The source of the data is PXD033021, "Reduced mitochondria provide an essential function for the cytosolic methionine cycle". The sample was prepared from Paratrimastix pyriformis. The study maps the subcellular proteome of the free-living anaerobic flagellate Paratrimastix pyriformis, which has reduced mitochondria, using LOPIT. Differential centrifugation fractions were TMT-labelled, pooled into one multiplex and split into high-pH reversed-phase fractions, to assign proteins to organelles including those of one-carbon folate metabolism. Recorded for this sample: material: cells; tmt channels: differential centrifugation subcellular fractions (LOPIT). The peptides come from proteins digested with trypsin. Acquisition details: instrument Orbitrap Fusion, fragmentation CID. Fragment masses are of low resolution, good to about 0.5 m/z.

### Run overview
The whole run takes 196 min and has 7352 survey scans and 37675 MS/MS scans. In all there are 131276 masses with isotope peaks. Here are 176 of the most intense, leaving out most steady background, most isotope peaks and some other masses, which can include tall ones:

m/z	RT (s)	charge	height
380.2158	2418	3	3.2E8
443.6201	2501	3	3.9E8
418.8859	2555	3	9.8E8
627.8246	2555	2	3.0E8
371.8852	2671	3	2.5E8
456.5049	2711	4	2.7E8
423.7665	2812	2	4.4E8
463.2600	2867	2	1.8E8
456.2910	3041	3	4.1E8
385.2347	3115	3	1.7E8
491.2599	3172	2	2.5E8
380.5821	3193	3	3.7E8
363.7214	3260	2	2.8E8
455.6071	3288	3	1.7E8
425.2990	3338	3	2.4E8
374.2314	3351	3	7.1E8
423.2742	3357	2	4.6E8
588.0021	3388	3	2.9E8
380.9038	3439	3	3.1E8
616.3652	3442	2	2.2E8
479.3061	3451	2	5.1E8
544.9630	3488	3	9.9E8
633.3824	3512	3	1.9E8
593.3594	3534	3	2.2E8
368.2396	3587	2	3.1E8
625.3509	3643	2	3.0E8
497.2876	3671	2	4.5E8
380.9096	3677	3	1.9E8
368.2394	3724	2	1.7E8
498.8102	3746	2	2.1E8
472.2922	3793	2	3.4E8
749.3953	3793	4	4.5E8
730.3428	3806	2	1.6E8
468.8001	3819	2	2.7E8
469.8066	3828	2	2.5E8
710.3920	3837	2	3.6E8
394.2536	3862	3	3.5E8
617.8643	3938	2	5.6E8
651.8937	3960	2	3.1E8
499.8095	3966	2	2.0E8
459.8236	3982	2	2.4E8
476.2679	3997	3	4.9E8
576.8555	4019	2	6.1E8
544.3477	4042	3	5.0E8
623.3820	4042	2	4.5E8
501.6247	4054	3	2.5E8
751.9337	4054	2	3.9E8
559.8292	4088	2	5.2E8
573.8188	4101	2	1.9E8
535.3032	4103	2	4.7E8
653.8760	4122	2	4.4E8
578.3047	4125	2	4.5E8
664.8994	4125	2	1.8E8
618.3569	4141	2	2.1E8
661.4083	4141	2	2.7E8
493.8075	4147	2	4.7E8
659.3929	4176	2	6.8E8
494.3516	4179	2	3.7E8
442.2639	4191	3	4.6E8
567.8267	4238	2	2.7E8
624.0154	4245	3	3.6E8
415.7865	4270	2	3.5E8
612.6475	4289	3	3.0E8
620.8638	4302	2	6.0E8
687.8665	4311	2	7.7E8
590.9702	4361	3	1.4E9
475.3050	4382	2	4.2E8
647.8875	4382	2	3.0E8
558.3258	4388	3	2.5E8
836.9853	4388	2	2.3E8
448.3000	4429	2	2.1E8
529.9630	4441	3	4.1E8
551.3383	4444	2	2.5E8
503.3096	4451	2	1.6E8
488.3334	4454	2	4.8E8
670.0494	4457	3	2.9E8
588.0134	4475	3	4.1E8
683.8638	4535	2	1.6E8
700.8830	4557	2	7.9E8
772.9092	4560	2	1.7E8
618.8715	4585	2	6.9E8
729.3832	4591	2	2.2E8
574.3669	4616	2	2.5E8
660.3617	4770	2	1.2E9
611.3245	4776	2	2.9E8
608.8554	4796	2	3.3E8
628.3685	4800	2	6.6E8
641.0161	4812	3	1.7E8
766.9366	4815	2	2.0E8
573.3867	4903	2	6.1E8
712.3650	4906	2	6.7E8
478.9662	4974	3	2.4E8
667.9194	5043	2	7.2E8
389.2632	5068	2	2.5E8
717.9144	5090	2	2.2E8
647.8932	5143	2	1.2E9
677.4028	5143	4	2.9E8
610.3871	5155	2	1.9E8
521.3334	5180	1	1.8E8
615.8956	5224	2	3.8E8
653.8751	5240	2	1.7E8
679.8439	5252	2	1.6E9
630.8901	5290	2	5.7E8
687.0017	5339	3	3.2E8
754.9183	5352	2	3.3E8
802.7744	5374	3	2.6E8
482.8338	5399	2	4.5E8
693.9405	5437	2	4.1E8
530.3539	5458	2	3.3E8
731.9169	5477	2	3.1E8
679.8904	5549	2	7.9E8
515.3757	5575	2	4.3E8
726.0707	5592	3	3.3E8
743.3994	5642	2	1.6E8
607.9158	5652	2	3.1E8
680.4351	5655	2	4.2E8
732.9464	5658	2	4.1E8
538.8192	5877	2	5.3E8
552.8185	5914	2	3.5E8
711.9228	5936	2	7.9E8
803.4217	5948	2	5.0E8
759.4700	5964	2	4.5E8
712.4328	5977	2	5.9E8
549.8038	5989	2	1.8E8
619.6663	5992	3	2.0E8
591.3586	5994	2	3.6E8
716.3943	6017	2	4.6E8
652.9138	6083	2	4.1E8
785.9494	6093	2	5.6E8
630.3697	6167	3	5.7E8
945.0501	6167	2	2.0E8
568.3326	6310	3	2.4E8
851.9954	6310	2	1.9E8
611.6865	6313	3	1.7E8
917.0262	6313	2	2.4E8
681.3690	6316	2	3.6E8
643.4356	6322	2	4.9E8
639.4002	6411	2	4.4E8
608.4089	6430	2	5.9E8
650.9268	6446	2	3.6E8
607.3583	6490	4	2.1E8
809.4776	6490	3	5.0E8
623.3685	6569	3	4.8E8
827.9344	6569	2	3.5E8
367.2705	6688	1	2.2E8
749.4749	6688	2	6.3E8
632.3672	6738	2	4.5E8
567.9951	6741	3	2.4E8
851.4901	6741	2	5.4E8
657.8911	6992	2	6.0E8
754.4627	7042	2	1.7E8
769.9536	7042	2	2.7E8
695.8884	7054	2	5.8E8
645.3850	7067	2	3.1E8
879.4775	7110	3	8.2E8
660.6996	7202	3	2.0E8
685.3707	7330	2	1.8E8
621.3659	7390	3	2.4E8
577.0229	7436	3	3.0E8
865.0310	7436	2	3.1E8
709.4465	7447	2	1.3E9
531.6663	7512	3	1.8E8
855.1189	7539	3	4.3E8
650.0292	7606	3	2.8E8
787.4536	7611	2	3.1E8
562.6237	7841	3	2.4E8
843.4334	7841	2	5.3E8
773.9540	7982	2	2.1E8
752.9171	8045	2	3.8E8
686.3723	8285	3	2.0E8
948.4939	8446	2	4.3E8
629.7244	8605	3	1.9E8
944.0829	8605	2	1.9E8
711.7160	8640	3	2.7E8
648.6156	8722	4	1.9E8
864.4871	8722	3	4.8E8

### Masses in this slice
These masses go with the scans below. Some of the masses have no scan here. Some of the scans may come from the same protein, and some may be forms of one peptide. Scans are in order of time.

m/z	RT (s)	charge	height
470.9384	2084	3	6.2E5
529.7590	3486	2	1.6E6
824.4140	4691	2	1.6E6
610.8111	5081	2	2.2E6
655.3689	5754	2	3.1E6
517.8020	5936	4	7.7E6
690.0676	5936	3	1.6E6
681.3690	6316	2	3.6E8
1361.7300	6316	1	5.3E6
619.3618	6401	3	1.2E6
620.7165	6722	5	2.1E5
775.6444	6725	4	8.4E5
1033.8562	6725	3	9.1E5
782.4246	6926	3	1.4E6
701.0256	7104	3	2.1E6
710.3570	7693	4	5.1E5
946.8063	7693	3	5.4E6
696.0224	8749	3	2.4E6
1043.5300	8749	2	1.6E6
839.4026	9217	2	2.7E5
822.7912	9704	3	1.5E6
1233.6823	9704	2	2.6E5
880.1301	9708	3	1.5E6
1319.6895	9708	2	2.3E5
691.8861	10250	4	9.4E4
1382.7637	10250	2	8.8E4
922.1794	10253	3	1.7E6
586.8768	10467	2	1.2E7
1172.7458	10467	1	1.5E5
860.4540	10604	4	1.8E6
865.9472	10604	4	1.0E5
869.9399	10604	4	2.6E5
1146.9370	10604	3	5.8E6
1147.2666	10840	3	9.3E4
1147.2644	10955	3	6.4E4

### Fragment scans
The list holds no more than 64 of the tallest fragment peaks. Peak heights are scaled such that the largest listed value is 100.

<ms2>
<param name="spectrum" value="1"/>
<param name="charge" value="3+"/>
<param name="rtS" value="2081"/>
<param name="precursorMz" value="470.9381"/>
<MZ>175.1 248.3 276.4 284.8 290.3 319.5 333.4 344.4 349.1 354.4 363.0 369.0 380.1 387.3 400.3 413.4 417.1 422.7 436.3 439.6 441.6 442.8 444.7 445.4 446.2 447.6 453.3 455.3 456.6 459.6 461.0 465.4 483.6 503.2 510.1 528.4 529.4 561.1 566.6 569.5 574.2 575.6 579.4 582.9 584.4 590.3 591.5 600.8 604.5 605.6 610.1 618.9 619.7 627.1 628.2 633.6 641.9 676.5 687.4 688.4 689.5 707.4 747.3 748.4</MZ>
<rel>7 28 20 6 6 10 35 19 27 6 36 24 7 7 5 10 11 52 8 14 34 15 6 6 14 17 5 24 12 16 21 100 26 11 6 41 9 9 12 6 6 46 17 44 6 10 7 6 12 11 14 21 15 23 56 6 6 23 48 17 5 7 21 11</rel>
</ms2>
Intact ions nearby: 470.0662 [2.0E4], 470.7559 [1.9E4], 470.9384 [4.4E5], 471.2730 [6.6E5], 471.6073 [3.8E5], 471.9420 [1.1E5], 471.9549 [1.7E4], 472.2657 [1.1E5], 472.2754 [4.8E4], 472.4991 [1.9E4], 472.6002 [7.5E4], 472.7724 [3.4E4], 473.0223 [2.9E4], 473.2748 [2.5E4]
Peptide call: [TMT6plex]-RPIQPSGPSSR
Certainty: 99%
Source protein: Uncharacterized protein (PAPYR_8679, A0ABQ8UFI6)
Matched peaks: 344.4 -> y7++; 349.1 -> y3; 363.0 -> b4++; 446.2 -> y4; 483.6 -> b7++; 503.2 -> y5; 566.6 -> b9-H2O++; 575.6 -> b9++; 579.4 -> b3-NH3; 590.3 -> y6; 618.9 -> b10++; 687.4 -> y7; 688.4 -> y7 isotope; 707.4 -> b4-NH3

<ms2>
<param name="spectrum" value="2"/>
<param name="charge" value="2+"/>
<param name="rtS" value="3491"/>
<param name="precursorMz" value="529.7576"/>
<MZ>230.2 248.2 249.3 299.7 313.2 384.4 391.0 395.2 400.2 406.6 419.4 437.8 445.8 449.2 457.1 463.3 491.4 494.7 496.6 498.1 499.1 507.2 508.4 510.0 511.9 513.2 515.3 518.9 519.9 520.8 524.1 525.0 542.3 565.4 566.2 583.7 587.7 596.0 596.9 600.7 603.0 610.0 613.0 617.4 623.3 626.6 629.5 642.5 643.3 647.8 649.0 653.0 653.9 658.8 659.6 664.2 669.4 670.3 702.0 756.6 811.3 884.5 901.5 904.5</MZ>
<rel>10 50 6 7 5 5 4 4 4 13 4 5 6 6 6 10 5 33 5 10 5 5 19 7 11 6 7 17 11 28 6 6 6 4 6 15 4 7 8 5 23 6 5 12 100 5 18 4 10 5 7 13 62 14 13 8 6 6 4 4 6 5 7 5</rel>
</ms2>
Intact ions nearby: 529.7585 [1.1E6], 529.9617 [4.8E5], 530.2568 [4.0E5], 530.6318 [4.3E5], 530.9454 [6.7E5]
Peptide call: unknown

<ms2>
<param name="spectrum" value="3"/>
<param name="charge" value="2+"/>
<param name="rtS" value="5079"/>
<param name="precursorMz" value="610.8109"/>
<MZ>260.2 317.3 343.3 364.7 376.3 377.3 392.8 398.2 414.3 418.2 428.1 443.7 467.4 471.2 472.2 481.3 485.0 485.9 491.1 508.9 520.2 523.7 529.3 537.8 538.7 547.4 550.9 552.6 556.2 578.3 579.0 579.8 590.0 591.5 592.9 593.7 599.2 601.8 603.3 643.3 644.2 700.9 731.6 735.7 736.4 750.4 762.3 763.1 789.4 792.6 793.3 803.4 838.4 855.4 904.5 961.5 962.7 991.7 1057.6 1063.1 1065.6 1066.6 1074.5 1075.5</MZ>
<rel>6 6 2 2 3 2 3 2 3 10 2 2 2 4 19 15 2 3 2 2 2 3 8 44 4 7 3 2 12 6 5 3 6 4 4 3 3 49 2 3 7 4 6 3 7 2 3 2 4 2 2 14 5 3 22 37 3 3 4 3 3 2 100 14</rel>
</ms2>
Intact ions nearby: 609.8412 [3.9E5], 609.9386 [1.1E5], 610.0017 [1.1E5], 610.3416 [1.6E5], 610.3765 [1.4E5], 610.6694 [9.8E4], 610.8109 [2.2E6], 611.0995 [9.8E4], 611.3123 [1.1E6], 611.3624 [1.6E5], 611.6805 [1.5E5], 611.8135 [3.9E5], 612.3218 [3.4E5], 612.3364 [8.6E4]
Peptide call: [TMT6plex]-LADNC[Carbamidomethyl]TGLQ
Certainty: 99%
Source protein: Tubulin alpha chain (PAPYR_3322, A0ABQ8UMB2)
Matched peaks: 260.2 -> y2; 317.3 -> y3; 343.3 -> b1; 414.3 -> b2; 418.2 -> y4; 529.3 -> b3; 578.3 -> y5; 601.8 -> prec-H2O++; 789.4 -> y7-H2O; 803.4 -> b5; 904.5 -> b6; 961.5 -> b7; 962.7 -> b7 isotope; 1057.6 -> b8-NH3; 1074.5 -> b8; 1075.5 -> b8 isotope

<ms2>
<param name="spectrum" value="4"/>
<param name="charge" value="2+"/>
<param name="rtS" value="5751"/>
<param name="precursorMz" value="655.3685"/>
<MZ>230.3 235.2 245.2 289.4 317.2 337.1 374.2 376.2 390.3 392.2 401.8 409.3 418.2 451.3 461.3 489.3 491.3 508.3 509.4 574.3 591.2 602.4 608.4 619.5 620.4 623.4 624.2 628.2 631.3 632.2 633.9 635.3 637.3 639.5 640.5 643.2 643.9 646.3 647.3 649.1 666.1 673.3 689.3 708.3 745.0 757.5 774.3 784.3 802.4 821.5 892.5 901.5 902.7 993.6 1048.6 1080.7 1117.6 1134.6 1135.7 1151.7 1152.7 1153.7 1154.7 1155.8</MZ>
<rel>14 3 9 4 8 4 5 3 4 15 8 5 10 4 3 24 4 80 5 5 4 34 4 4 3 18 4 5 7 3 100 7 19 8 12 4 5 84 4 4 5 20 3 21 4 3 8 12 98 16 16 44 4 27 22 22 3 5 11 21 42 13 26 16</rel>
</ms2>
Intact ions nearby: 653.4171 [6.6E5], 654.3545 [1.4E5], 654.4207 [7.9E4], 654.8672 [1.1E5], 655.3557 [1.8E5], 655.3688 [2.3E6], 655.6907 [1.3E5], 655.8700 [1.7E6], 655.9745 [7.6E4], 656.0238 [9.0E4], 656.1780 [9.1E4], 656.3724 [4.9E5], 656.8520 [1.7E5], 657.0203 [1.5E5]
Peptide call: [TMT6plex]-STAIAEVFSR
Certainty: 99%
Source protein: Tubulin alpha chain (PAPYR_3322, A0ABQ8UMB2)
Matched peaks: 245.2 -> y2-NH3; 317.2 -> b1; 390.3 -> a2; 392.2 -> y3-NH3; 409.3 -> y3; 418.2 -> b2; 461.3 -> a3; 489.3 -> b3; 491.3 -> y4-NH3; 508.3 -> y4; 509.4 -> y4 isotope; 574.3 -> a4; 602.4 -> b4; 637.3 -> y5; 646.3 -> prec-H2O++; 673.3 -> b5; 708.3 -> y6; 784.3 -> b6-H2O; 802.4 -> b6; 821.5 -> y7; 892.5 -> y8; 901.5 -> b7; 993.6 -> y9; 1048.6 -> b8; 1117.6 -> b9-H2O; 1135.7 -> b9

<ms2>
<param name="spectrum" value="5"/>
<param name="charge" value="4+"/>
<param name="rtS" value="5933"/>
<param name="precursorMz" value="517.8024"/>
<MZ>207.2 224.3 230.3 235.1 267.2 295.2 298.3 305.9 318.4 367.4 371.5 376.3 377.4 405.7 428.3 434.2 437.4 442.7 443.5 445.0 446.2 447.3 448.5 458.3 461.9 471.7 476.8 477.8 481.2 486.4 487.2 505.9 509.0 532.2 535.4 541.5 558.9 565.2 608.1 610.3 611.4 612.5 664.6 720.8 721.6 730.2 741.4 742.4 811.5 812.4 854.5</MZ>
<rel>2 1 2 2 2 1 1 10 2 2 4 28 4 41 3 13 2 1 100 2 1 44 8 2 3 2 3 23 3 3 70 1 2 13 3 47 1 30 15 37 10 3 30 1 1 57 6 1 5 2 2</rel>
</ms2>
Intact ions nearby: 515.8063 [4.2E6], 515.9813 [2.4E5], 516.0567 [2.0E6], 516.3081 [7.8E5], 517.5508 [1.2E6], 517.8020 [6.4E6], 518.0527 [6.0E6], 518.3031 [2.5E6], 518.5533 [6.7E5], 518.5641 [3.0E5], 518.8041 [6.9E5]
Peptide call: [TMT6plex]-IDHK[TMT6plex]FDLMYAK[TMT6plex]
Certainty: 99%
Source protein: Tubulin alpha chain (PAPYR_3322, A0ABQ8UMB2)
Matched peaks: 305.9 -> y3++; 367.4 -> b5+++; 371.5 -> y4++; 376.3 -> y1; 377.4 -> y1 isotope; 405.7 -> b6+++; 443.5 -> b7+++; 447.3 -> y2; 448.5 -> y2 isotope; 487.2 -> b8+++; 541.5 -> b9+++ or b5-H2O++; 565.2 -> b10+++; 608.1 -> b6++; 610.3 -> y3; 611.4 -> y3 isotope; 664.6 -> b7++; 730.2 -> b8++; 741.4 -> y4; 742.4 -> y4 isotope; 811.5 -> b9++

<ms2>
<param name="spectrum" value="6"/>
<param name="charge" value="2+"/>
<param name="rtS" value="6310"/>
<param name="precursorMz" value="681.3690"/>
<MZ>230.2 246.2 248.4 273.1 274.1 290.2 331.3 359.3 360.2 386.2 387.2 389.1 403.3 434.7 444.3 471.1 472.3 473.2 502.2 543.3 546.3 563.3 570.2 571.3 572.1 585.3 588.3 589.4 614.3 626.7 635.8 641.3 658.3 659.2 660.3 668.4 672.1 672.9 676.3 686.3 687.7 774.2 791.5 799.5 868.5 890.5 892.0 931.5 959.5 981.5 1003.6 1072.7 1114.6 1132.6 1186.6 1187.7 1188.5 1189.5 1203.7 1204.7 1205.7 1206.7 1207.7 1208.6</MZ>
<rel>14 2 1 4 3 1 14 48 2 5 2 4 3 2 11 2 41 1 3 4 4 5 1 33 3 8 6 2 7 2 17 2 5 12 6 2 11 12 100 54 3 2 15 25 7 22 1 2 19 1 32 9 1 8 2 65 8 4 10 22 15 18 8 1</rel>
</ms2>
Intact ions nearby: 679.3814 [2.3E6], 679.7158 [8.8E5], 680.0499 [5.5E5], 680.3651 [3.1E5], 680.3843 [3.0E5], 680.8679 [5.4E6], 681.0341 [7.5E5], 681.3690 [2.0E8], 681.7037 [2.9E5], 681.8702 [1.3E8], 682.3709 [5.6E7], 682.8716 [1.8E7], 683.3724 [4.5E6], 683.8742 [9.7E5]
Peptide call: [TMT6plex]-EIVDLC[Carbamidomethyl]LDR
Certainty: 99%
Source protein: Tubulin alpha chain (PAPYR_3322, A0ABQ8UMB2)
Matched peaks: 290.2 -> y2; 331.3 -> a1; 359.3 -> b1; 360.2 -> b1 isotope; 386.2 -> y3-NH3; 387.2 -> y3-NH3 isotope; 403.3 -> y3; 444.3 -> a2; 472.3 -> b2; 473.2 -> b2 isotope; 502.2 -> y8++; 543.3 -> a3; 546.3 -> y4-NH3; 563.3 -> y4; 571.3 -> b3; 572.1 -> b3 isotope; 659.2 -> y5-NH3; 660.3 -> y5-NH3 isotope; 668.4 -> b4-H2O; 672.1 -> prec-H2O++; 676.3 -> y5; 686.3 -> b4; 791.5 -> y6; 799.5 -> b5; 890.5 -> y7; 931.5 -> a6; 959.5 -> b6; 1003.6 -> y8; 1072.7 -> b7; 1187.7 -> b8; 1188.5 -> b8 isotope

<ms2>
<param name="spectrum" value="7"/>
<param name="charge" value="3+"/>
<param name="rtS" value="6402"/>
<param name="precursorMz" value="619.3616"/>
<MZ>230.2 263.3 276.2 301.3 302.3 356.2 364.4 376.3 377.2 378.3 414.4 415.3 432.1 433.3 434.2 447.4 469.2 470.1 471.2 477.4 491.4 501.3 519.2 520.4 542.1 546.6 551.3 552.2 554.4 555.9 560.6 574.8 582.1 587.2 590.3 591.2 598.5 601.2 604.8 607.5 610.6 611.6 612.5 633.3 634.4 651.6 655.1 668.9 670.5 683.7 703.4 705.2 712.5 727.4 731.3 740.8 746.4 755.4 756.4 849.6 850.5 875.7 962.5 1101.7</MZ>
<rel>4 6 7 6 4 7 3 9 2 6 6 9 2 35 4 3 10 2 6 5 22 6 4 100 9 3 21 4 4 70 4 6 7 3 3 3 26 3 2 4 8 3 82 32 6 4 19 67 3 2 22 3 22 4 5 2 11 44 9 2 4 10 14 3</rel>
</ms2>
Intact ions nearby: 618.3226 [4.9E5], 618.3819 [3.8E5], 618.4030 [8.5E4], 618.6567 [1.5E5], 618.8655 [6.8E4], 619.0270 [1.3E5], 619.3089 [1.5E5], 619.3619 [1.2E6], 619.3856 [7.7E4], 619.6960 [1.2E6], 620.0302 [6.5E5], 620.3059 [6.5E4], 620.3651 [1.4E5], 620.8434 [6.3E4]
Peptide call: [TMT6plex]-QLFHPEQ[Deamidated]LISGK[TMT6plex]
Certainty: 98%
Source protein: Tubulin alpha chain (PAPYR_3322, A0ABQ8UMB2)
Matched peaks: 376.3 -> y1; 377.2 -> y1 isotope; 415.3 -> y2-H2O; 433.3 -> y2; 434.2 -> y2 isotope; 471.2 -> b2; 491.4 -> b6++; 520.4 -> y3; 551.3 -> y8++; 555.9 -> b7++; 612.5 -> b8++; 633.3 -> y4; 634.4 -> y4 isotope; 668.9 -> b9++; 703.4 -> b10-H2O++; 712.5 -> b10++; 746.4 -> y5; 755.4 -> b4; 756.4 -> b4 isotope; 875.7 -> y6; 1101.7 -> y8

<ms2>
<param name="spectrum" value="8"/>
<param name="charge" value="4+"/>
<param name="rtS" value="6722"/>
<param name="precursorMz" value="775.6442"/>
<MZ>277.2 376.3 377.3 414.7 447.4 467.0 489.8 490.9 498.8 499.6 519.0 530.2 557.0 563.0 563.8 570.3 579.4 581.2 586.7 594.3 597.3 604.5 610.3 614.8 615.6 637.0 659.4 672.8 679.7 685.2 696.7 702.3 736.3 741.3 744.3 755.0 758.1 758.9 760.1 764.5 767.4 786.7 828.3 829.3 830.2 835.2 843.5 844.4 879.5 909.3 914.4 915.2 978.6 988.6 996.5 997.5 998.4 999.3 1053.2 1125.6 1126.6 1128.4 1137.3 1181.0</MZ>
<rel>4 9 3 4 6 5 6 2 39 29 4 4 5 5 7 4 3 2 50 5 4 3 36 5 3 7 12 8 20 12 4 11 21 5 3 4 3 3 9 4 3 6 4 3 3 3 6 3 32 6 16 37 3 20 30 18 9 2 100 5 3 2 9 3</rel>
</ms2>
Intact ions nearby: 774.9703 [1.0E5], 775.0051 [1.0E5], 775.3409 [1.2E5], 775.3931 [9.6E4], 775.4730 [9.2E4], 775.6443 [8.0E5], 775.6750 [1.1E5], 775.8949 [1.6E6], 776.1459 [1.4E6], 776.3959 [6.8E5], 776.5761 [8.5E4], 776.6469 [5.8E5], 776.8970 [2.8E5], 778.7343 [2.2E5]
Peptide call: [TMT6plex]-AYHEQLSVAEITNAAFEPASM[Oxidation]M[Oxidation]AK[TMT6plex]
Certainty: 99%
Source protein: Tubulin alpha chain (PAPYR_3322, A0ABQ8UMB2)
Matched peaks: 376.3 -> y1; 377.3 -> y1 isotope; 447.4 -> y2; 498.8 -> y7++; 594.3 -> y3; 672.8 -> y10++; 679.7 -> b10++; 702.3 -> a4; 736.3 -> b11++; 741.3 -> y4; 828.3 -> y5; 829.3 -> y5 isotope; 843.5 -> b13++; 914.4 -> b15++; 978.6 -> y7-H2O; 996.5 -> y7; 997.5 -> y7 isotope; 1125.6 -> y8; 1126.6 -> y8 isotope

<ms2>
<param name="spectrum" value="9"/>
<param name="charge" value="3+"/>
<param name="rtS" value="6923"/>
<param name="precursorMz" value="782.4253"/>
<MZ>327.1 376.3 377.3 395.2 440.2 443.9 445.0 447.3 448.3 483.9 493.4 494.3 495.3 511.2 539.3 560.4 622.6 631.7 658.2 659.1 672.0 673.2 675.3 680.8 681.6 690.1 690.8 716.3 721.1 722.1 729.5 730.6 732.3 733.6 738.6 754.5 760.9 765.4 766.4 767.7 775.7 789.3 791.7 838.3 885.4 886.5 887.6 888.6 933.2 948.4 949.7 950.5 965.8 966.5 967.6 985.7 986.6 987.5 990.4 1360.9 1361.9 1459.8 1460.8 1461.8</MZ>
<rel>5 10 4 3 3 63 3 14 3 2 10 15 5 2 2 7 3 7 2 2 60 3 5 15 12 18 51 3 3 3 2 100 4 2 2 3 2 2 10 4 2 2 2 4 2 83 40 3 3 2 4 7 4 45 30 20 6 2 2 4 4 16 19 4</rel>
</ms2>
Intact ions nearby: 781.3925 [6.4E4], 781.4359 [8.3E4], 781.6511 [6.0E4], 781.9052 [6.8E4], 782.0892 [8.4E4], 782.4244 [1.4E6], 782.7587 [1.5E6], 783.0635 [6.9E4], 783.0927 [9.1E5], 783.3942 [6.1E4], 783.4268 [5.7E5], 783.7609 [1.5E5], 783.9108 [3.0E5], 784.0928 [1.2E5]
Peptide call: [TMT6plex]-C[Carbamidomethyl]GIN[Deamidated]YQPPTVVPGGDLAK[TMT6plex]
Certainty: 80%
Alternatives: [TMT6plex]-C[Carbamidomethyl]GINYQ[Deamidated]PPTVVPGGDLAK[TMT6plex] [5%]
Source protein: Tubulin alpha chain (PAPYR_3322, A0ABQ8UMB2)
Matched peaks under the best match: 376.3 -> y1; 395.2 -> y6++; 443.9 -> y7++; 447.3 -> y2 or b2; 493.4 -> y8++; 672.0 -> b10-H2O++; 680.8 -> b10++; 690.8 -> y12++; 730.6 -> b11++; 732.3 -> y5; 754.5 -> y13++; 789.3 -> y6; 838.3 -> b5; 886.5 -> y7; 887.6 -> y7 isotope; 948.4 -> b6-H2O; 966.5 -> b6; 967.6 -> b6 isotope; 985.7 -> y8 or b17++; 1360.9 -> b10; 1361.9 -> y12-H2O; 1459.8 -> b11

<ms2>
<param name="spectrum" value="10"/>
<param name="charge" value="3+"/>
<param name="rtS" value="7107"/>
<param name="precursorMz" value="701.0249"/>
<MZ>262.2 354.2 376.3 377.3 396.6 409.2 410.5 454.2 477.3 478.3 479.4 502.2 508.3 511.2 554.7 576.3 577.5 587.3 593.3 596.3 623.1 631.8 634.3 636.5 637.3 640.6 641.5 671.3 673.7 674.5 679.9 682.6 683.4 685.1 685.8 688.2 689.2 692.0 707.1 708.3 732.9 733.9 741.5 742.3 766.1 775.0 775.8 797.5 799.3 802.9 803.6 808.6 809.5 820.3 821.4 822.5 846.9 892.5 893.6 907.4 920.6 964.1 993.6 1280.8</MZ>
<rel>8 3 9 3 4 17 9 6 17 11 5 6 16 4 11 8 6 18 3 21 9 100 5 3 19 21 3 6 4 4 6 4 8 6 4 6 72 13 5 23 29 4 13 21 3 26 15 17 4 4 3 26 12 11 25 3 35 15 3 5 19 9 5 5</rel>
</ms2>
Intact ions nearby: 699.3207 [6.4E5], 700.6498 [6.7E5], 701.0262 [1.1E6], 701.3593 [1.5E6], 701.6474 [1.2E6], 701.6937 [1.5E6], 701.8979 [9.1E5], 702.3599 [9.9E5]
Compared with scan 4, this peptide measures about 791.33 Da heavier. Recurring here: that scan's y3, y4, y5, y6, y7 and y8.
Peptide call: [TMT6plex]-AVC[Carbamidomethyl]M[Oxidation]ISNSTAIAEVFSR
Certainty: 99%
Source protein: Tubulin alpha chain (PAPYR_3322, A0ABQ8UMB2)
Matched peaks: 262.2 -> y2; 409.2 -> y3; 508.3 -> y4; 554.7 -> b8++; 596.3 -> b9-H2O++; 631.8 -> b10-H2O++; 637.3 -> y5; 689.2 -> b4-H2O or y13-H2O++; 708.3 -> y6; 732.9 -> b12++; 797.5 -> b13++; 820.3 -> b5; 821.4 -> y7; 822.5 -> y7 isotope; 846.9 -> b14++; 892.5 -> y8; 893.6 -> y8 isotope; 907.4 -> b6; 920.6 -> b15++; 964.1 -> b16++

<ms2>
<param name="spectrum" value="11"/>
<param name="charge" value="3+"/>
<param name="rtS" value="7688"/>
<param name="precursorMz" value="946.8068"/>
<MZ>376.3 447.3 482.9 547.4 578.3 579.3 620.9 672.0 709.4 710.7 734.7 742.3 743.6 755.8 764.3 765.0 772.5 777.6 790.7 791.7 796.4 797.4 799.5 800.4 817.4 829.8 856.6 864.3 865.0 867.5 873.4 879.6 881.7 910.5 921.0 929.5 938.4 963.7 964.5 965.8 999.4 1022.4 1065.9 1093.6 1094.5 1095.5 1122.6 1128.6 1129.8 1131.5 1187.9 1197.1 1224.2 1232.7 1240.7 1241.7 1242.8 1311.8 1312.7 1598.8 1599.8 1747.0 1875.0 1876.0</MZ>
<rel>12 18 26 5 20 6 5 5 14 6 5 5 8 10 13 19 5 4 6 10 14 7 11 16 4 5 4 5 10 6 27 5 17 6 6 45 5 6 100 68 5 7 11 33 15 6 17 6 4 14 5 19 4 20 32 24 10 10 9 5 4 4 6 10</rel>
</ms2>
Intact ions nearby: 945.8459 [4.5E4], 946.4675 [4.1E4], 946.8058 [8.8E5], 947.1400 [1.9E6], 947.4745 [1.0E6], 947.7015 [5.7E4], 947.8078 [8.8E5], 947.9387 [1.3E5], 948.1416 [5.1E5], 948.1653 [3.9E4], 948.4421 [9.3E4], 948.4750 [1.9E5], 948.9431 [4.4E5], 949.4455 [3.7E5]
Peptide call: AYHEQLSVAEITNAAFEPASMMAK[TMT6plex]
Certainty: 99%
Source protein: Tubulin alpha chain (PAPYR_3322, A0ABQ8UMB2)
Matched peaks: 376.3 -> y1; 447.3 -> y2; 482.9 -> y7++; 547.4 -> y8++; 578.3 -> y3; 579.3 -> y3 isotope; 620.9 -> y9++; 672.0 -> b12++; 709.4 -> y4; 742.3 -> b6; 755.8 -> b14-H2O++ or b14-NH3++; 764.3 -> b14++; 796.4 -> y5; 797.4 -> y5 isotope; 799.5 -> y13++; 867.5 -> y6; 873.4 -> b16++; 910.5 -> b8-H2O; 964.5 -> y7; 999.4 -> b9; 1022.4 -> b19++; 1065.9 -> b20++; 1093.6 -> y8; 1094.5 -> y8 isotope; 1128.6 -> b10; 1129.8 -> b10 isotope; 1240.7 -> y9; 1311.8 -> y10; 1312.7 -> y10 isotope; 1598.8 -> b15; 1599.8 -> b15 isotope; 1875.0 -> b17

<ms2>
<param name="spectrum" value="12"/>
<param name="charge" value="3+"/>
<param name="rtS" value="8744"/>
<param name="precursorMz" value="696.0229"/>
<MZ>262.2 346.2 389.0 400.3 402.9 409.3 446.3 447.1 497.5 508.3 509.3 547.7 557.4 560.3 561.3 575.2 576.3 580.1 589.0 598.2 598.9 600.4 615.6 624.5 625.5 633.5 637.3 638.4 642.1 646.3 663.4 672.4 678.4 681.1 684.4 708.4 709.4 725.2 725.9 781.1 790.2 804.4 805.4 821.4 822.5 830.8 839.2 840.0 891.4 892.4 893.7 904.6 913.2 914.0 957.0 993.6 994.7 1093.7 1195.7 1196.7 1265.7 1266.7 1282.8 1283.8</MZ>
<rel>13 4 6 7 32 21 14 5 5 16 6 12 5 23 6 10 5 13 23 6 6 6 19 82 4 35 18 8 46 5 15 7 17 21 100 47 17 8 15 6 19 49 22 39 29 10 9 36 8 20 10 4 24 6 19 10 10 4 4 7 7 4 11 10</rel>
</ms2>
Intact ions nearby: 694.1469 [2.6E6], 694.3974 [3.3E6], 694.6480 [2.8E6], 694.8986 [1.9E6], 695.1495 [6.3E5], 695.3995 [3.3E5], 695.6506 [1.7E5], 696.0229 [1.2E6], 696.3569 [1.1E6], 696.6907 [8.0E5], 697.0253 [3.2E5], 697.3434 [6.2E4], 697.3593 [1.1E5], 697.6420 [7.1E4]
Compared with scan 10, this peptide measures about 15.01 Da lighter. Shared peaks include that scan's y2, y3, y4, y5, y6, y7 and y8. Moved by the same mass, divided by the ion's charge: that scan's b8++ to 547.7, b13++ to 790.2, b15++ to 913.2.
Peptide call: [TMT6plex]-AVC[Carbamidomethyl]MISN[Deamidated]STAIAEVFSR
Certainty: 95%
Source protein: Tubulin alpha chain (PAPYR_3322, A0ABQ8UMB2)
Matched peaks: 262.2 -> y2; 400.3 -> b2; 402.9 -> b5++; 409.3 -> y3; 497.5 -> y9++; 508.3 -> y4; 509.3 -> y4 isotope; 547.7 -> b8++; 560.3 -> b3; 561.3 -> b3 isotope; 589.0 -> b9-H2O++; 624.5 -> b10-H2O++; 633.5 -> b10++; 637.3 -> y5; 638.4 -> y5 isotope; 642.1 -> y12++; 663.4 -> a4; 681.1 -> b11-H2O++; 708.4 -> y6; 709.4 -> y6 isotope; 781.1 -> b13-H2O++; 790.2 -> b13++; 804.4 -> b5; 805.4 -> b5 isotope; 821.4 -> y7; 891.4 -> b6; 892.4 -> y8; 893.7 -> y16++; 913.2 -> b15++; 993.6 -> y9; 1093.7 -> b8; 1195.7 -> y11; 1265.7 -> b10; 1266.7 -> b10 isotope

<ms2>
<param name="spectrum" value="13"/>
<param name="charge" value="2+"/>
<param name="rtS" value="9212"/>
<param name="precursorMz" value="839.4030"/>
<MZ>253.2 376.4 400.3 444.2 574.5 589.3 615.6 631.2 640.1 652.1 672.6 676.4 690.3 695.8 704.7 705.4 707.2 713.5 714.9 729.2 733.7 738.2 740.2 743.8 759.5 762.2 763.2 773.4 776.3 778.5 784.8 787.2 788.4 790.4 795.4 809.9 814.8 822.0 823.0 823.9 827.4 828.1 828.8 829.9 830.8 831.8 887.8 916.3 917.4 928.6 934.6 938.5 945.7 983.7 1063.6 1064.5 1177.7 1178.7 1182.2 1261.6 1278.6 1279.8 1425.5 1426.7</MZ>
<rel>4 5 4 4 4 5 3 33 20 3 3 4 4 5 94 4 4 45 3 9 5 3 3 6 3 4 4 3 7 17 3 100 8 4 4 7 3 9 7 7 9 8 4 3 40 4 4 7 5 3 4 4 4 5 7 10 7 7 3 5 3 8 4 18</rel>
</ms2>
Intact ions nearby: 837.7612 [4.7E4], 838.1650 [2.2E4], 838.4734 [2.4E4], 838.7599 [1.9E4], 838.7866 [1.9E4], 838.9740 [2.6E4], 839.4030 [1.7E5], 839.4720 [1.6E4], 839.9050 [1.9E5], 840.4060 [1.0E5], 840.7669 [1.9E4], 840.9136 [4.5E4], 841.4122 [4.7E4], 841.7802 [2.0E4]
Peptide call: [TMT6plex]-TIGGGDDAFNTFFS
Certainty: 80%
Source protein: Tubulin alpha chain (PAPYR_3322, A0ABQ8UMB2), if the peptide is right
Matched peaks: 253.2 -> y2; 400.3 -> y3; 827.4 -> b7-H2O; 830.8 -> prec-H2O++; 1261.6 -> b11-NH3

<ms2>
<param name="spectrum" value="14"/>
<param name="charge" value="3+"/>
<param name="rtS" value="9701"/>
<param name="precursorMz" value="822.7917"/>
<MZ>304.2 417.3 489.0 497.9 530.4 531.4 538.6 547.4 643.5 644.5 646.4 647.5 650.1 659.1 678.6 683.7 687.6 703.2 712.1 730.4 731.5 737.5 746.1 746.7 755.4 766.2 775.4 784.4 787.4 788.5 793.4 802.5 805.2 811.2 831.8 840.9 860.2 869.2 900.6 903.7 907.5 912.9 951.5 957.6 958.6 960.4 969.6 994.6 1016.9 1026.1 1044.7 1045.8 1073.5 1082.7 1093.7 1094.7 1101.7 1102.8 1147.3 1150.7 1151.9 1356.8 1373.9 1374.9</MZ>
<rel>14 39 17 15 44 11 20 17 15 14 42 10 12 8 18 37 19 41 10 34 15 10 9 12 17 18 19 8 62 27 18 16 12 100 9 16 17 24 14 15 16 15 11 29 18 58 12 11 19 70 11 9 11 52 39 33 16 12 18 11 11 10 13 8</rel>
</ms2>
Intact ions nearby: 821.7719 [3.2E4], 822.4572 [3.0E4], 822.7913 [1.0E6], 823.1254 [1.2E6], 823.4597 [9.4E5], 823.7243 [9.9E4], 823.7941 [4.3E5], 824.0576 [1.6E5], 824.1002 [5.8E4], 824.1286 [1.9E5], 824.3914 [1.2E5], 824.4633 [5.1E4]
Peptide call: [TMT6plex]-GFLVFNSVGGGTGSGLGSLLLER
Certainty: 99%
Source protein: Tubulin alpha chain (PAPYR_3322, A0ABQ8UMB2)
Matched peaks: 304.2 -> y2; 417.3 -> y3; 530.4 -> y4; 531.4 -> y4 isotope; 547.4 -> b3; 643.5 -> y5; 646.4 -> b4; 647.5 -> b4 isotope; 650.1 -> y14-H2O++; 659.1 -> y14++; 683.7 -> b12++; 687.6 -> y15++; 703.2 -> b13-H2O++; 712.1 -> b13++; 730.4 -> y6; 731.5 -> y6 isotope; 755.4 -> b14++; 787.4 -> y7; 788.5 -> y7 isotope; 793.4 -> b5; 840.9 -> b16++; 869.2 -> b17++; 900.6 -> y8; 903.7 -> b18-H2O++; 907.5 -> b6; 951.5 -> y20-H2O++; 957.6 -> y9; 958.6 -> y9 isotope; 960.4 -> y20++; 994.6 -> b7; 1026.1 -> b20++; 1044.7 -> y10; 1093.7 -> b8; 1094.7 -> b8 isotope; 1101.7 -> y11; 1102.8 -> y11 isotope; 1150.7 -> b9

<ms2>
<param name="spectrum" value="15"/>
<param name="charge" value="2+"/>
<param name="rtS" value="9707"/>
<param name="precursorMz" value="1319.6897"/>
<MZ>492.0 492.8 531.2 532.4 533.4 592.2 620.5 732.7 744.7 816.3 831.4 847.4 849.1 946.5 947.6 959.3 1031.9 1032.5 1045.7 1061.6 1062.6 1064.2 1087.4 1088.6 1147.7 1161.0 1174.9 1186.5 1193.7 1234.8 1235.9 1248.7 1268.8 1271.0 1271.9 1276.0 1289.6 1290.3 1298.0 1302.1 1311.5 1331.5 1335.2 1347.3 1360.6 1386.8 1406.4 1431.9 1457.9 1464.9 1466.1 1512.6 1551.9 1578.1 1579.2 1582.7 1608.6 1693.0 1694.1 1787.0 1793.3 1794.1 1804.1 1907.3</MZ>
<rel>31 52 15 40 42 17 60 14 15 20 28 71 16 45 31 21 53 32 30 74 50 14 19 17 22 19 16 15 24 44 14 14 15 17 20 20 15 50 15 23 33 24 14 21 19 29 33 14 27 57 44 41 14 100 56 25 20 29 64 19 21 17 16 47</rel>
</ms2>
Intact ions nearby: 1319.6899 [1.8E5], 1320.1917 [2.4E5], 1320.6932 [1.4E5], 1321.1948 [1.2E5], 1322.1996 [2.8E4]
Peptide call: [TMT6plex]-FDGALNVDITEFQTNLVPYPR
Certainty: 99%
Source protein: Tubulin alpha chain (PAPYR_3322, A0ABQ8UMB2)
Matched peaks: 532.4 -> y4; 620.5 -> b4; 744.7 -> y6; 847.4 -> b6; 946.5 -> b7; 947.6 -> b7 isotope; 1045.7 -> y18++; 1061.6 -> b8; 1062.6 -> b8 isotope; 1174.9 -> b9; 1234.8 -> y10; 1235.9 -> y10 isotope; 1276.0 -> b10; 1386.8 -> b11-H2O; 1464.9 -> y12; 1466.1 -> y12 isotope; 1551.9 -> b12; 1578.1 -> y13; 1579.2 -> y13 isotope; 1693.0 -> y14

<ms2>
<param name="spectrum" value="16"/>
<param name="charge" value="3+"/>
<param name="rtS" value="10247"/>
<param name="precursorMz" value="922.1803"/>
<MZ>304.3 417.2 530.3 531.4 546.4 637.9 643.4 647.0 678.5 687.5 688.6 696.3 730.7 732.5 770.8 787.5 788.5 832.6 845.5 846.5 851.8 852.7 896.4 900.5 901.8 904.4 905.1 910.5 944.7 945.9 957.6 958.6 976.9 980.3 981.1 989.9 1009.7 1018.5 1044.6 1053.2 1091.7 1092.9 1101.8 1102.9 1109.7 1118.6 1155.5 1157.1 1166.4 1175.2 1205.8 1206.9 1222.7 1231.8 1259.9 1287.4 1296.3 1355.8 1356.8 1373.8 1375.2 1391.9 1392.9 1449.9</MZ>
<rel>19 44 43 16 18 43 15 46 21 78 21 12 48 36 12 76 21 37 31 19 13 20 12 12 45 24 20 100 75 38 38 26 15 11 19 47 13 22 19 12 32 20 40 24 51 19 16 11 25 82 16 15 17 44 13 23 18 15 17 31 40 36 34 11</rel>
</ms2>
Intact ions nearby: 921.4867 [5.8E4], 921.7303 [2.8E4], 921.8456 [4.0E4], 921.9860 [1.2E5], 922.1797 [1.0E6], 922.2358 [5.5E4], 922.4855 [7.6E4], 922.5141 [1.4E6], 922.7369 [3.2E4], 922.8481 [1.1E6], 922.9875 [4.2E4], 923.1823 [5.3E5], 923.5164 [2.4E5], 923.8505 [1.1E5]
Against scan 14, the neutral mass is about 298.17 Da heavier. Recurring here: scan 14's y5, y6, y7, y8, y9, y10, y11 and y15++. Moved by the same mass: scan 14's b3 to 845.5 (b6 here), b4 to 944.7 (b7 here), b5 to 1091.7 (b8 here), b6 to 1205.8 (b9 here), b8 to 1391.9 (b11 here).
Peptide call: [TMT6plex]-GLQGFLVFNSVGGGTGSGLGSLLLER
Certainty: 99%
Source protein: Tubulin alpha chain (PAPYR_3322, A0ABQ8UMB2)
Matched peaks: 304.3 -> y2; 417.2 -> y3; 530.3 -> y4; 531.4 -> y4 isotope; 643.4 -> y5; 678.5 -> y15-H2O++; 687.5 -> y15++; 730.7 -> y6; 732.5 -> b5; 787.5 -> y7; 788.5 -> y7 isotope; 832.6 -> b15++; 845.5 -> b6; 846.5 -> b6 isotope; 900.5 -> y8; 904.4 -> b17++; 944.7 -> b7; 945.9 -> b7 isotope; 957.6 -> y9; 958.6 -> y9 isotope; 989.9 -> b19++; 1018.5 -> b20++; 1044.6 -> y10; 1091.7 -> b8; 1092.9 -> b8 isotope; 1101.8 -> y11; 1102.9 -> y11 isotope; 1205.8 -> b9; 1206.9 -> b9 isotope; 1259.9 -> y13; 1356.8 -> y15-NH3; 1373.8 -> y15; 1391.9 -> b11; 1392.9 -> b11 isotope

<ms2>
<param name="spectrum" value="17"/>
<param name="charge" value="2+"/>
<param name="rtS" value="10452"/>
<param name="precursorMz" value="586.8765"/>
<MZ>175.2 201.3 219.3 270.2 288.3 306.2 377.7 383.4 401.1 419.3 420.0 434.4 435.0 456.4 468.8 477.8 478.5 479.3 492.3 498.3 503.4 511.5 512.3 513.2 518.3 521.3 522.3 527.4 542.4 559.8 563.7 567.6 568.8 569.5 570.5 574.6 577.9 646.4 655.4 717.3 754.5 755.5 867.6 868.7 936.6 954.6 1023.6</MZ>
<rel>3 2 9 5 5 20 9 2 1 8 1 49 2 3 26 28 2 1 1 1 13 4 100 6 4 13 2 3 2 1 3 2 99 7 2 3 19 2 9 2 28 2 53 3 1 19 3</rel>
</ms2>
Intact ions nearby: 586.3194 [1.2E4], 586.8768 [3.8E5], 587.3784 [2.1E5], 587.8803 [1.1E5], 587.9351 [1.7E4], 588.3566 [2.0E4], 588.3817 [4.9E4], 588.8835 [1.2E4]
Peptide call: [TMT6plex]-LIAQVISSL
Certainty: 99%
Source protein: Tubulin alpha chain (PAPYR_3322, A0ABQ8UMB2)
Matched peaks: 219.3 -> y2; 288.3 -> y3-H2O; 306.2 -> y3; 419.3 -> y4; 456.4 -> b2; 518.3 -> y5; 527.4 -> b3; 577.9 -> prec-H2O++; 655.4 -> b4; 754.5 -> b5; 755.5 -> b5 isotope; 867.6 -> b6; 868.7 -> b6 isotope; 936.6 -> b7-H2O; 954.6 -> b7; 1023.6 -> b8-H2O

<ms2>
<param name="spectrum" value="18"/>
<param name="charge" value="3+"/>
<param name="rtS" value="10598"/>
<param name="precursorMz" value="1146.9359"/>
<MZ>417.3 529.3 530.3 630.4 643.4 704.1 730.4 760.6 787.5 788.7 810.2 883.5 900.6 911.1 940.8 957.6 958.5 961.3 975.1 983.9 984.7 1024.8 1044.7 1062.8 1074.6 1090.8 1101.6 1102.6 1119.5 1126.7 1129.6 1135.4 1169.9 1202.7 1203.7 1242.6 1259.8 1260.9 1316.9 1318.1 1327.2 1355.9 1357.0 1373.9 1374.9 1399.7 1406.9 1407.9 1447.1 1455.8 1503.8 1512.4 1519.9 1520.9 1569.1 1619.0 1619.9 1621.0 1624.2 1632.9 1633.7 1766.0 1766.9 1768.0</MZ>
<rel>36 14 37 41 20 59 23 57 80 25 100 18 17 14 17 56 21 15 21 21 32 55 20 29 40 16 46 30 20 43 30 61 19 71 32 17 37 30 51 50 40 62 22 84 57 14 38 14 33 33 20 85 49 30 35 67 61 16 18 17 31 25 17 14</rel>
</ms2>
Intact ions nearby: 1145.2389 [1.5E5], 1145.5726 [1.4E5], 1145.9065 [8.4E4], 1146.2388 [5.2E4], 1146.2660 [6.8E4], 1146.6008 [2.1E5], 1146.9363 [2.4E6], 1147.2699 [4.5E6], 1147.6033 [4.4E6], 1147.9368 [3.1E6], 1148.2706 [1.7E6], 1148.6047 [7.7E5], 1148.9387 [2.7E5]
Compared with scan 16, the neutral mass is about 674.27 Da heavier. The peaks in common include that scan's y4, y6, y7, y8, y9, y10, y11 and y15. Moved by the same mass, divided by the ion's charge: that scan's b5 to 1406.9 (b11 here), b6 to 1519.9 (b12 here), b7 to 1619.0 (b13 here), b8 to 1766.0 (b14 here), b15++ to 1169.9 (b21++ here).
Peptide call: [TMT6plex]-LADNC[Carbamidomethyl]TGLQGFLVFNSVGGGTGSGLGSLLLER
Certainty: 99%
Source protein: Tubulin alpha chain (PAPYR_3322, A0ABQ8UMB2)
Matched peaks: 417.3 -> y3; 529.3 -> b3; 530.3 -> y4; 630.4 -> y13++ or b10++; 643.4 -> b4 or y5; 730.4 -> y6; 787.5 -> y7; 788.7 -> y7 isotope; 883.5 -> b14++ or y8-NH3; 900.6 -> y8; 911.1 -> y19++; 940.8 -> b15++ or y9-NH3; 957.6 -> y9; 958.5 -> y9 isotope; 975.1 -> b16-H2O++; 1024.8 -> b17-H2O++; 1044.7 -> y10; 1074.6 -> b8; 1090.8 -> y22++ or b19++; 1101.6 -> y11; 1102.6 -> y11 isotope; 1119.5 -> y23++ or b20++; 1169.9 -> b21++; 1202.7 -> y12 or b9; 1242.6 -> b10-NH3 or y13-NH3; 1259.8 -> y13 or b10; 1316.9 -> y14; 1373.9 -> y15; 1374.9 -> y15 isotope; 1406.9 -> b11; 1407.9 -> b11 isotope; 1519.9 -> b12; 1520.9 -> b12 isotope; 1619.0 -> b13; 1619.9 -> b13 isotope; 1624.2 -> b31-H2O++; 1632.9 -> b31++; 1766.0 -> b14; 1766.9 -> b14 isotope

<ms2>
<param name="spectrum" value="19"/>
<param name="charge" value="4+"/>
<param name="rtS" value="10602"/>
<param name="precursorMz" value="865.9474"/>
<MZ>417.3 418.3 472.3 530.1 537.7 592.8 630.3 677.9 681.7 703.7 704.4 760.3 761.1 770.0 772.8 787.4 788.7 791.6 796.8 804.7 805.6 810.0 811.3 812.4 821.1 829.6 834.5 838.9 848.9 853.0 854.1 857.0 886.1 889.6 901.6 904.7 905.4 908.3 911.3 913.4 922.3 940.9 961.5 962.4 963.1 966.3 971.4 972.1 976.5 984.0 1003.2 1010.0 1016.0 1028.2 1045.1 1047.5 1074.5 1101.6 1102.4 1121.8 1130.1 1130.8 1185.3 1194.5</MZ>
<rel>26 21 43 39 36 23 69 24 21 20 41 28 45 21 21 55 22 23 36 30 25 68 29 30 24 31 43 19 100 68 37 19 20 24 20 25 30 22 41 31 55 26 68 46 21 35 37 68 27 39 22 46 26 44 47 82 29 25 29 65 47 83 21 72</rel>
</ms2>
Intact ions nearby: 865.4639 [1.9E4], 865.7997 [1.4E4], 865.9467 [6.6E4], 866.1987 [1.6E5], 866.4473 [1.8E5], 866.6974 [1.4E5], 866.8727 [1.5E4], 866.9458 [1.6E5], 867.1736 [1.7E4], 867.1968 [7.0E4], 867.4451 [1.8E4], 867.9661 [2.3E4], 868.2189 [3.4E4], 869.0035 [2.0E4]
Peptide call: no reliable match

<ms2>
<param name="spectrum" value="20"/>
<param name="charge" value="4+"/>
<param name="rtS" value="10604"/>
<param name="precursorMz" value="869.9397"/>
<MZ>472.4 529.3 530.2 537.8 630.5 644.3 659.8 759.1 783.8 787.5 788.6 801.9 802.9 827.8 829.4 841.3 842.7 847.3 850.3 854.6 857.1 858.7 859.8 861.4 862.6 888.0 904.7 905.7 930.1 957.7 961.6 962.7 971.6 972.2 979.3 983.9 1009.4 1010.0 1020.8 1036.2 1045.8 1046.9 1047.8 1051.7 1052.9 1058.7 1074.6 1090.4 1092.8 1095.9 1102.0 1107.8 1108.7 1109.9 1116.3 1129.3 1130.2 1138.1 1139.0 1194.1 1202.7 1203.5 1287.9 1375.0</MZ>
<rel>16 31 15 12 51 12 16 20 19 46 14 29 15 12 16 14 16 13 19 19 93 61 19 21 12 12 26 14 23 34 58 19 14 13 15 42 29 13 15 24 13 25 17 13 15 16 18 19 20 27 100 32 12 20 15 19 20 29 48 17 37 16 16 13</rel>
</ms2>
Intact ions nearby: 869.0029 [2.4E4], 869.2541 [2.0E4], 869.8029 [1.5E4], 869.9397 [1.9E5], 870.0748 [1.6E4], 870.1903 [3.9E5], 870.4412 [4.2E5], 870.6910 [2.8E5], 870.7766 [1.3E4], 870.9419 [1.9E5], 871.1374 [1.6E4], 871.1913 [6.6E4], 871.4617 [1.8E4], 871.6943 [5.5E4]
Peptide call: unassigned

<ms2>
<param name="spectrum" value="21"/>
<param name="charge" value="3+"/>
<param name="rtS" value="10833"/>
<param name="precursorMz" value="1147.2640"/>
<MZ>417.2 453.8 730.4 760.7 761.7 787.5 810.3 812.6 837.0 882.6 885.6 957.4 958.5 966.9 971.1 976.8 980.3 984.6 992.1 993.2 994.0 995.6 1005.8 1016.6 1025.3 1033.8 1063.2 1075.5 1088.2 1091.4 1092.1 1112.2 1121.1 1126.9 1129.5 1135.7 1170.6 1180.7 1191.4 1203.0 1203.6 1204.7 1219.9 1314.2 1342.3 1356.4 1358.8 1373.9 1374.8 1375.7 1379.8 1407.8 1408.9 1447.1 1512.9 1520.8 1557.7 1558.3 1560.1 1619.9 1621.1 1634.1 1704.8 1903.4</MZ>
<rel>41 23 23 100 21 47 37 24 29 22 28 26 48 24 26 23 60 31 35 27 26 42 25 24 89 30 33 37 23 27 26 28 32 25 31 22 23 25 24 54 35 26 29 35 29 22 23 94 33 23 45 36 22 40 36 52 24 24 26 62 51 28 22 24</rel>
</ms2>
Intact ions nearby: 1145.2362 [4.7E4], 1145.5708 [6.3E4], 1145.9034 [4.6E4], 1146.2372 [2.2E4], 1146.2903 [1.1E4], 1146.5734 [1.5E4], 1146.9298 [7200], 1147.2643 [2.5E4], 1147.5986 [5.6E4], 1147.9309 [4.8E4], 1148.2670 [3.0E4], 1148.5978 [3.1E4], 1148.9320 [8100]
Relative to scan 18, this peptide measures about 0.98 Da heavier. The peaks in common include that scan's y3, y6, y7, y9 and y15.
Peptide call: [TMT6plex]-LADN[Deamidated]C[Carbamidomethyl]TGLQGFLVFNSVGGGTGSGLGSLLLER
Certainty: 70%
Alternatives: [TMT6plex]-LADNC[Carbamidomethyl]TGLQ[Deamidated]GFLVFNSVGGGTGSGLGSLLLER [10%]
Source protein: Tubulin alpha chain (PAPYR_3322, A0ABQ8UMB2), if the peptide is right
Matched peaks under the best match: 417.2 -> y3; 730.4 -> y6; 787.5 -> y7; 882.6 -> y8-H2O; 957.4 -> y9; 984.6 -> b16++; 1025.3 -> b17-H2O++; 1075.5 -> b8; 1091.4 -> b19++; 1170.6 -> b21++; 1203.0 -> y12; 1203.6 -> b9; 1204.7 -> b9 isotope; 1373.9 -> y15; 1374.8 -> y15 isotope; 1407.8 -> b11; 1408.9 -> b11 isotope; 1447.1 -> b28-H2O++; 1520.8 -> b12; 1560.1 -> b30-H2O++ or y17; 1619.9 -> b13; 1621.1 -> b13 isotope

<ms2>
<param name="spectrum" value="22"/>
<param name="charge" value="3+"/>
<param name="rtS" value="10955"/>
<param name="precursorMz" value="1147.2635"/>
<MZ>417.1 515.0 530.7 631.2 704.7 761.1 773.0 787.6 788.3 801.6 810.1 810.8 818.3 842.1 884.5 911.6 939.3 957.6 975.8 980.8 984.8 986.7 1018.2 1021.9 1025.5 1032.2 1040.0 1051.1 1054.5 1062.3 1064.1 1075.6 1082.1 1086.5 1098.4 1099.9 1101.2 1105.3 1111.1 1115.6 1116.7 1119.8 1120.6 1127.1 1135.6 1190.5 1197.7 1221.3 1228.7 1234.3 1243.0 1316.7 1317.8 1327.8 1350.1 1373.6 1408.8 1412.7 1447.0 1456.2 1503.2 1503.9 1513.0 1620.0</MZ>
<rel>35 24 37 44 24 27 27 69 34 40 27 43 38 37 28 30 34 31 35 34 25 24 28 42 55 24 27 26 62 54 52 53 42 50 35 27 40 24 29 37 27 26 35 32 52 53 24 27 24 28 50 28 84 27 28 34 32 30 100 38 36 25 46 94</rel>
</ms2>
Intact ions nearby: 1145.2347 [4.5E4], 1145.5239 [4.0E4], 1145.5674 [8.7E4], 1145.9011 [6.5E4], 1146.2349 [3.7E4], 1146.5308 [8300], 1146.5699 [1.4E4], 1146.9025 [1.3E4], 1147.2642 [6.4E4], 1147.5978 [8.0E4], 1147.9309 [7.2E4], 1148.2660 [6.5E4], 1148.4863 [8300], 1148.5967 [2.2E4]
Against scan 18, this peptide measures about 0.98 Da heavier. Recurring here: that scan's y7, y9, y14 and y15.
Peptide call: [TMT6plex]-LADN[Deamidated]C[Carbamidomethyl]TGLQGFLVFNSVGGGTGSGLGSLLLER
Certainty: 65%
Alternatives: [TMT6plex]-LADNC[Carbamidomethyl]TGLQ[Deamidated]GFLVFNSVGGGTGSGLGSLLLER [10%]
Source protein: Tubulin alpha chain (PAPYR_3322, A0ABQ8UMB2), if the peptide is right
Matched peaks under the best match: 704.7 -> b11++; 761.1 -> b12++; 787.6 -> y7; 957.6 -> y9; 975.8 -> b16-H2O++; 984.8 -> b16++; 1075.6 -> b8; 1316.7 -> y14; 1373.6 -> y15; 1447.0 -> b28-H2O++; 1456.2 -> b28++ or y29++; 1620.0 -> b13

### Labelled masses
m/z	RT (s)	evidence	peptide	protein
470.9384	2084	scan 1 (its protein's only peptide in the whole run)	[TMT6plex]-RPIQPSGPSSR	Uncharacterized protein (A0ABQ8UFI6) (rests on one peptide)
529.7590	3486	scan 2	no label	-
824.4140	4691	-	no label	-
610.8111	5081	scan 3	[TMT6plex]-LADNC[Carbamidomethyl]TGLQ	Tubulin alpha chain (A0ABQ8UMB2)
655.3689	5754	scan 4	[TMT6plex]-STAIAEVFSR	Tubulin alpha chain (A0ABQ8UMB2)
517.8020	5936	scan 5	[TMT6plex]-IDHK[TMT6plex]FDLMYAK[TMT6plex]	Tubulin alpha chain (A0ABQ8UMB2)
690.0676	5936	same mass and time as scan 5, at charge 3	[TMT6plex]-IDHK[TMT6plex]FDLMYAK[TMT6plex]	Tubulin alpha chain (A0ABQ8UMB2)
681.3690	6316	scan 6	[TMT6plex]-EIVDLC[Carbamidomethyl]LDR	Tubulin alpha chain (A0ABQ8UMB2)
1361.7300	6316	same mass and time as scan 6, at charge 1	[TMT6plex]-EIVDLC[Carbamidomethyl]LDR	Tubulin alpha chain (A0ABQ8UMB2)
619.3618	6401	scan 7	[TMT6plex]-QLFHPEQ[Deamidated]LISGK[TMT6plex]	Tubulin alpha chain (A0ABQ8UMB2)
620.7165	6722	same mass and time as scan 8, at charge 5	[TMT6plex]-AYHEQLSVAEITNAAFEPASM[Oxidation]M[Oxidation]AK[TMT6plex]	Tubulin alpha chain (A0ABQ8UMB2)
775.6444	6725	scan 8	[TMT6plex]-AYHEQLSVAEITNAAFEPASM[Oxidation]M[Oxidation]AK[TMT6plex]	Tubulin alpha chain (A0ABQ8UMB2)
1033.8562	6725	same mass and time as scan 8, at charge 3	[TMT6plex]-AYHEQLSVAEITNAAFEPASM[Oxidation]M[Oxidation]AK[TMT6plex]	Tubulin alpha chain (A0ABQ8UMB2)
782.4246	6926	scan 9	[TMT6plex]-C[Carbamidomethyl]GIN[Deamidated]YQPPTVVPGGDLAK[TMT6plex] (site uncertain)	Tubulin alpha chain (A0ABQ8UMB2)
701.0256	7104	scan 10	[TMT6plex]-AVC[Carbamidomethyl]M[Oxidation]ISNSTAIAEVFSR	Tubulin alpha chain (A0ABQ8UMB2)
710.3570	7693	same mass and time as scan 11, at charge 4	AYHEQLSVAEITNAAFEPASMMAK[TMT6plex]	Tubulin alpha chain (A0ABQ8UMB2)
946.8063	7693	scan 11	AYHEQLSVAEITNAAFEPASMMAK[TMT6plex]	Tubulin alpha chain (A0ABQ8UMB2)
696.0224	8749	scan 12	[TMT6plex]-AVC[Carbamidomethyl]MISN[Deamidated]STAIAEVFSR	Tubulin alpha chain (A0ABQ8UMB2)
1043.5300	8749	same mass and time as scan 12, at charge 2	[TMT6plex]-AVC[Carbamidomethyl]MISN[Deamidated]STAIAEVFSR	Tubulin alpha chain (A0ABQ8UMB2)
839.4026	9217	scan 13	[TMT6plex]-TIGGGDDAFNTFFS (uncertain)	Tubulin alpha chain (A0ABQ8UMB2), if the peptide is right
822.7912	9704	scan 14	[TMT6plex]-GFLVFNSVGGGTGSGLGSLLLER	Tubulin alpha chain (A0ABQ8UMB2)
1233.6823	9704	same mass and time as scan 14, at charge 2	[TMT6plex]-GFLVFNSVGGGTGSGLGSLLLER	Tubulin alpha chain (A0ABQ8UMB2)
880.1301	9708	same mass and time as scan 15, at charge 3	[TMT6plex]-FDGALNVDITEFQTNLVPYPR	Tubulin alpha chain (A0ABQ8UMB2)
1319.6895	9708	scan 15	[TMT6plex]-FDGALNVDITEFQTNLVPYPR	Tubulin alpha chain (A0ABQ8UMB2)
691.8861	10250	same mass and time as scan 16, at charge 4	[TMT6plex]-GLQGFLVFNSVGGGTGSGLGSLLLER	Tubulin alpha chain (A0ABQ8UMB2)
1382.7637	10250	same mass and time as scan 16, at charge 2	[TMT6plex]-GLQGFLVFNSVGGGTGSGLGSLLLER	Tubulin alpha chain (A0ABQ8UMB2)
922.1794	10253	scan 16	[TMT6plex]-GLQGFLVFNSVGGGTGSGLGSLLLER	Tubulin alpha chain (A0ABQ8UMB2)
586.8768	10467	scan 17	[TMT6plex]-LIAQVISSL	Tubulin alpha chain (A0ABQ8UMB2)
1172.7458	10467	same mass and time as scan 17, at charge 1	[TMT6plex]-LIAQVISSL	Tubulin alpha chain (A0ABQ8UMB2)
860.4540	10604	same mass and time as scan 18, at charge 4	[TMT6plex]-LADNC[Carbamidomethyl]TGLQGFLVFNSVGGGTGSGLGSLLLER	Tubulin alpha chain (A0ABQ8UMB2)
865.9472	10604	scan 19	no label	-
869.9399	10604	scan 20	no label	-
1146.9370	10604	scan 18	[TMT6plex]-LADNC[Carbamidomethyl]TGLQGFLVFNSVGGGTGSGLGSLLLER	Tubulin alpha chain (A0ABQ8UMB2)
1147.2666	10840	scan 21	[TMT6plex]-LADN[Deamidated]C[Carbamidomethyl]TGLQGFLVFNSVGGGTGSGLGSLLLER (uncertain)	Tubulin alpha chain (A0ABQ8UMB2), if the peptide is right
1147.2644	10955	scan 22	[TMT6plex]-LADN[Deamidated]C[Carbamidomethyl]TGLQGFLVFNSVGGGTGSGLGSLLLER (uncertain)	Tubulin alpha chain (A0ABQ8UMB2), if the peptide is right

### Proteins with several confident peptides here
- Scans 3, 4, 5, 6, 7, 8, 9, 10, 11, 12, 14, 15, 16, 17 and 18: 13 peptides of Tubulin alpha chain (PAPYR_3322, A0ABQ8UMB2). These scans cover residues 85-96, 113-121, 125-156, 230-238, 244-264, 281-304, 353-370 and 374-401 of its 458 residues. Scans 13, 21 and 22 may belong here too.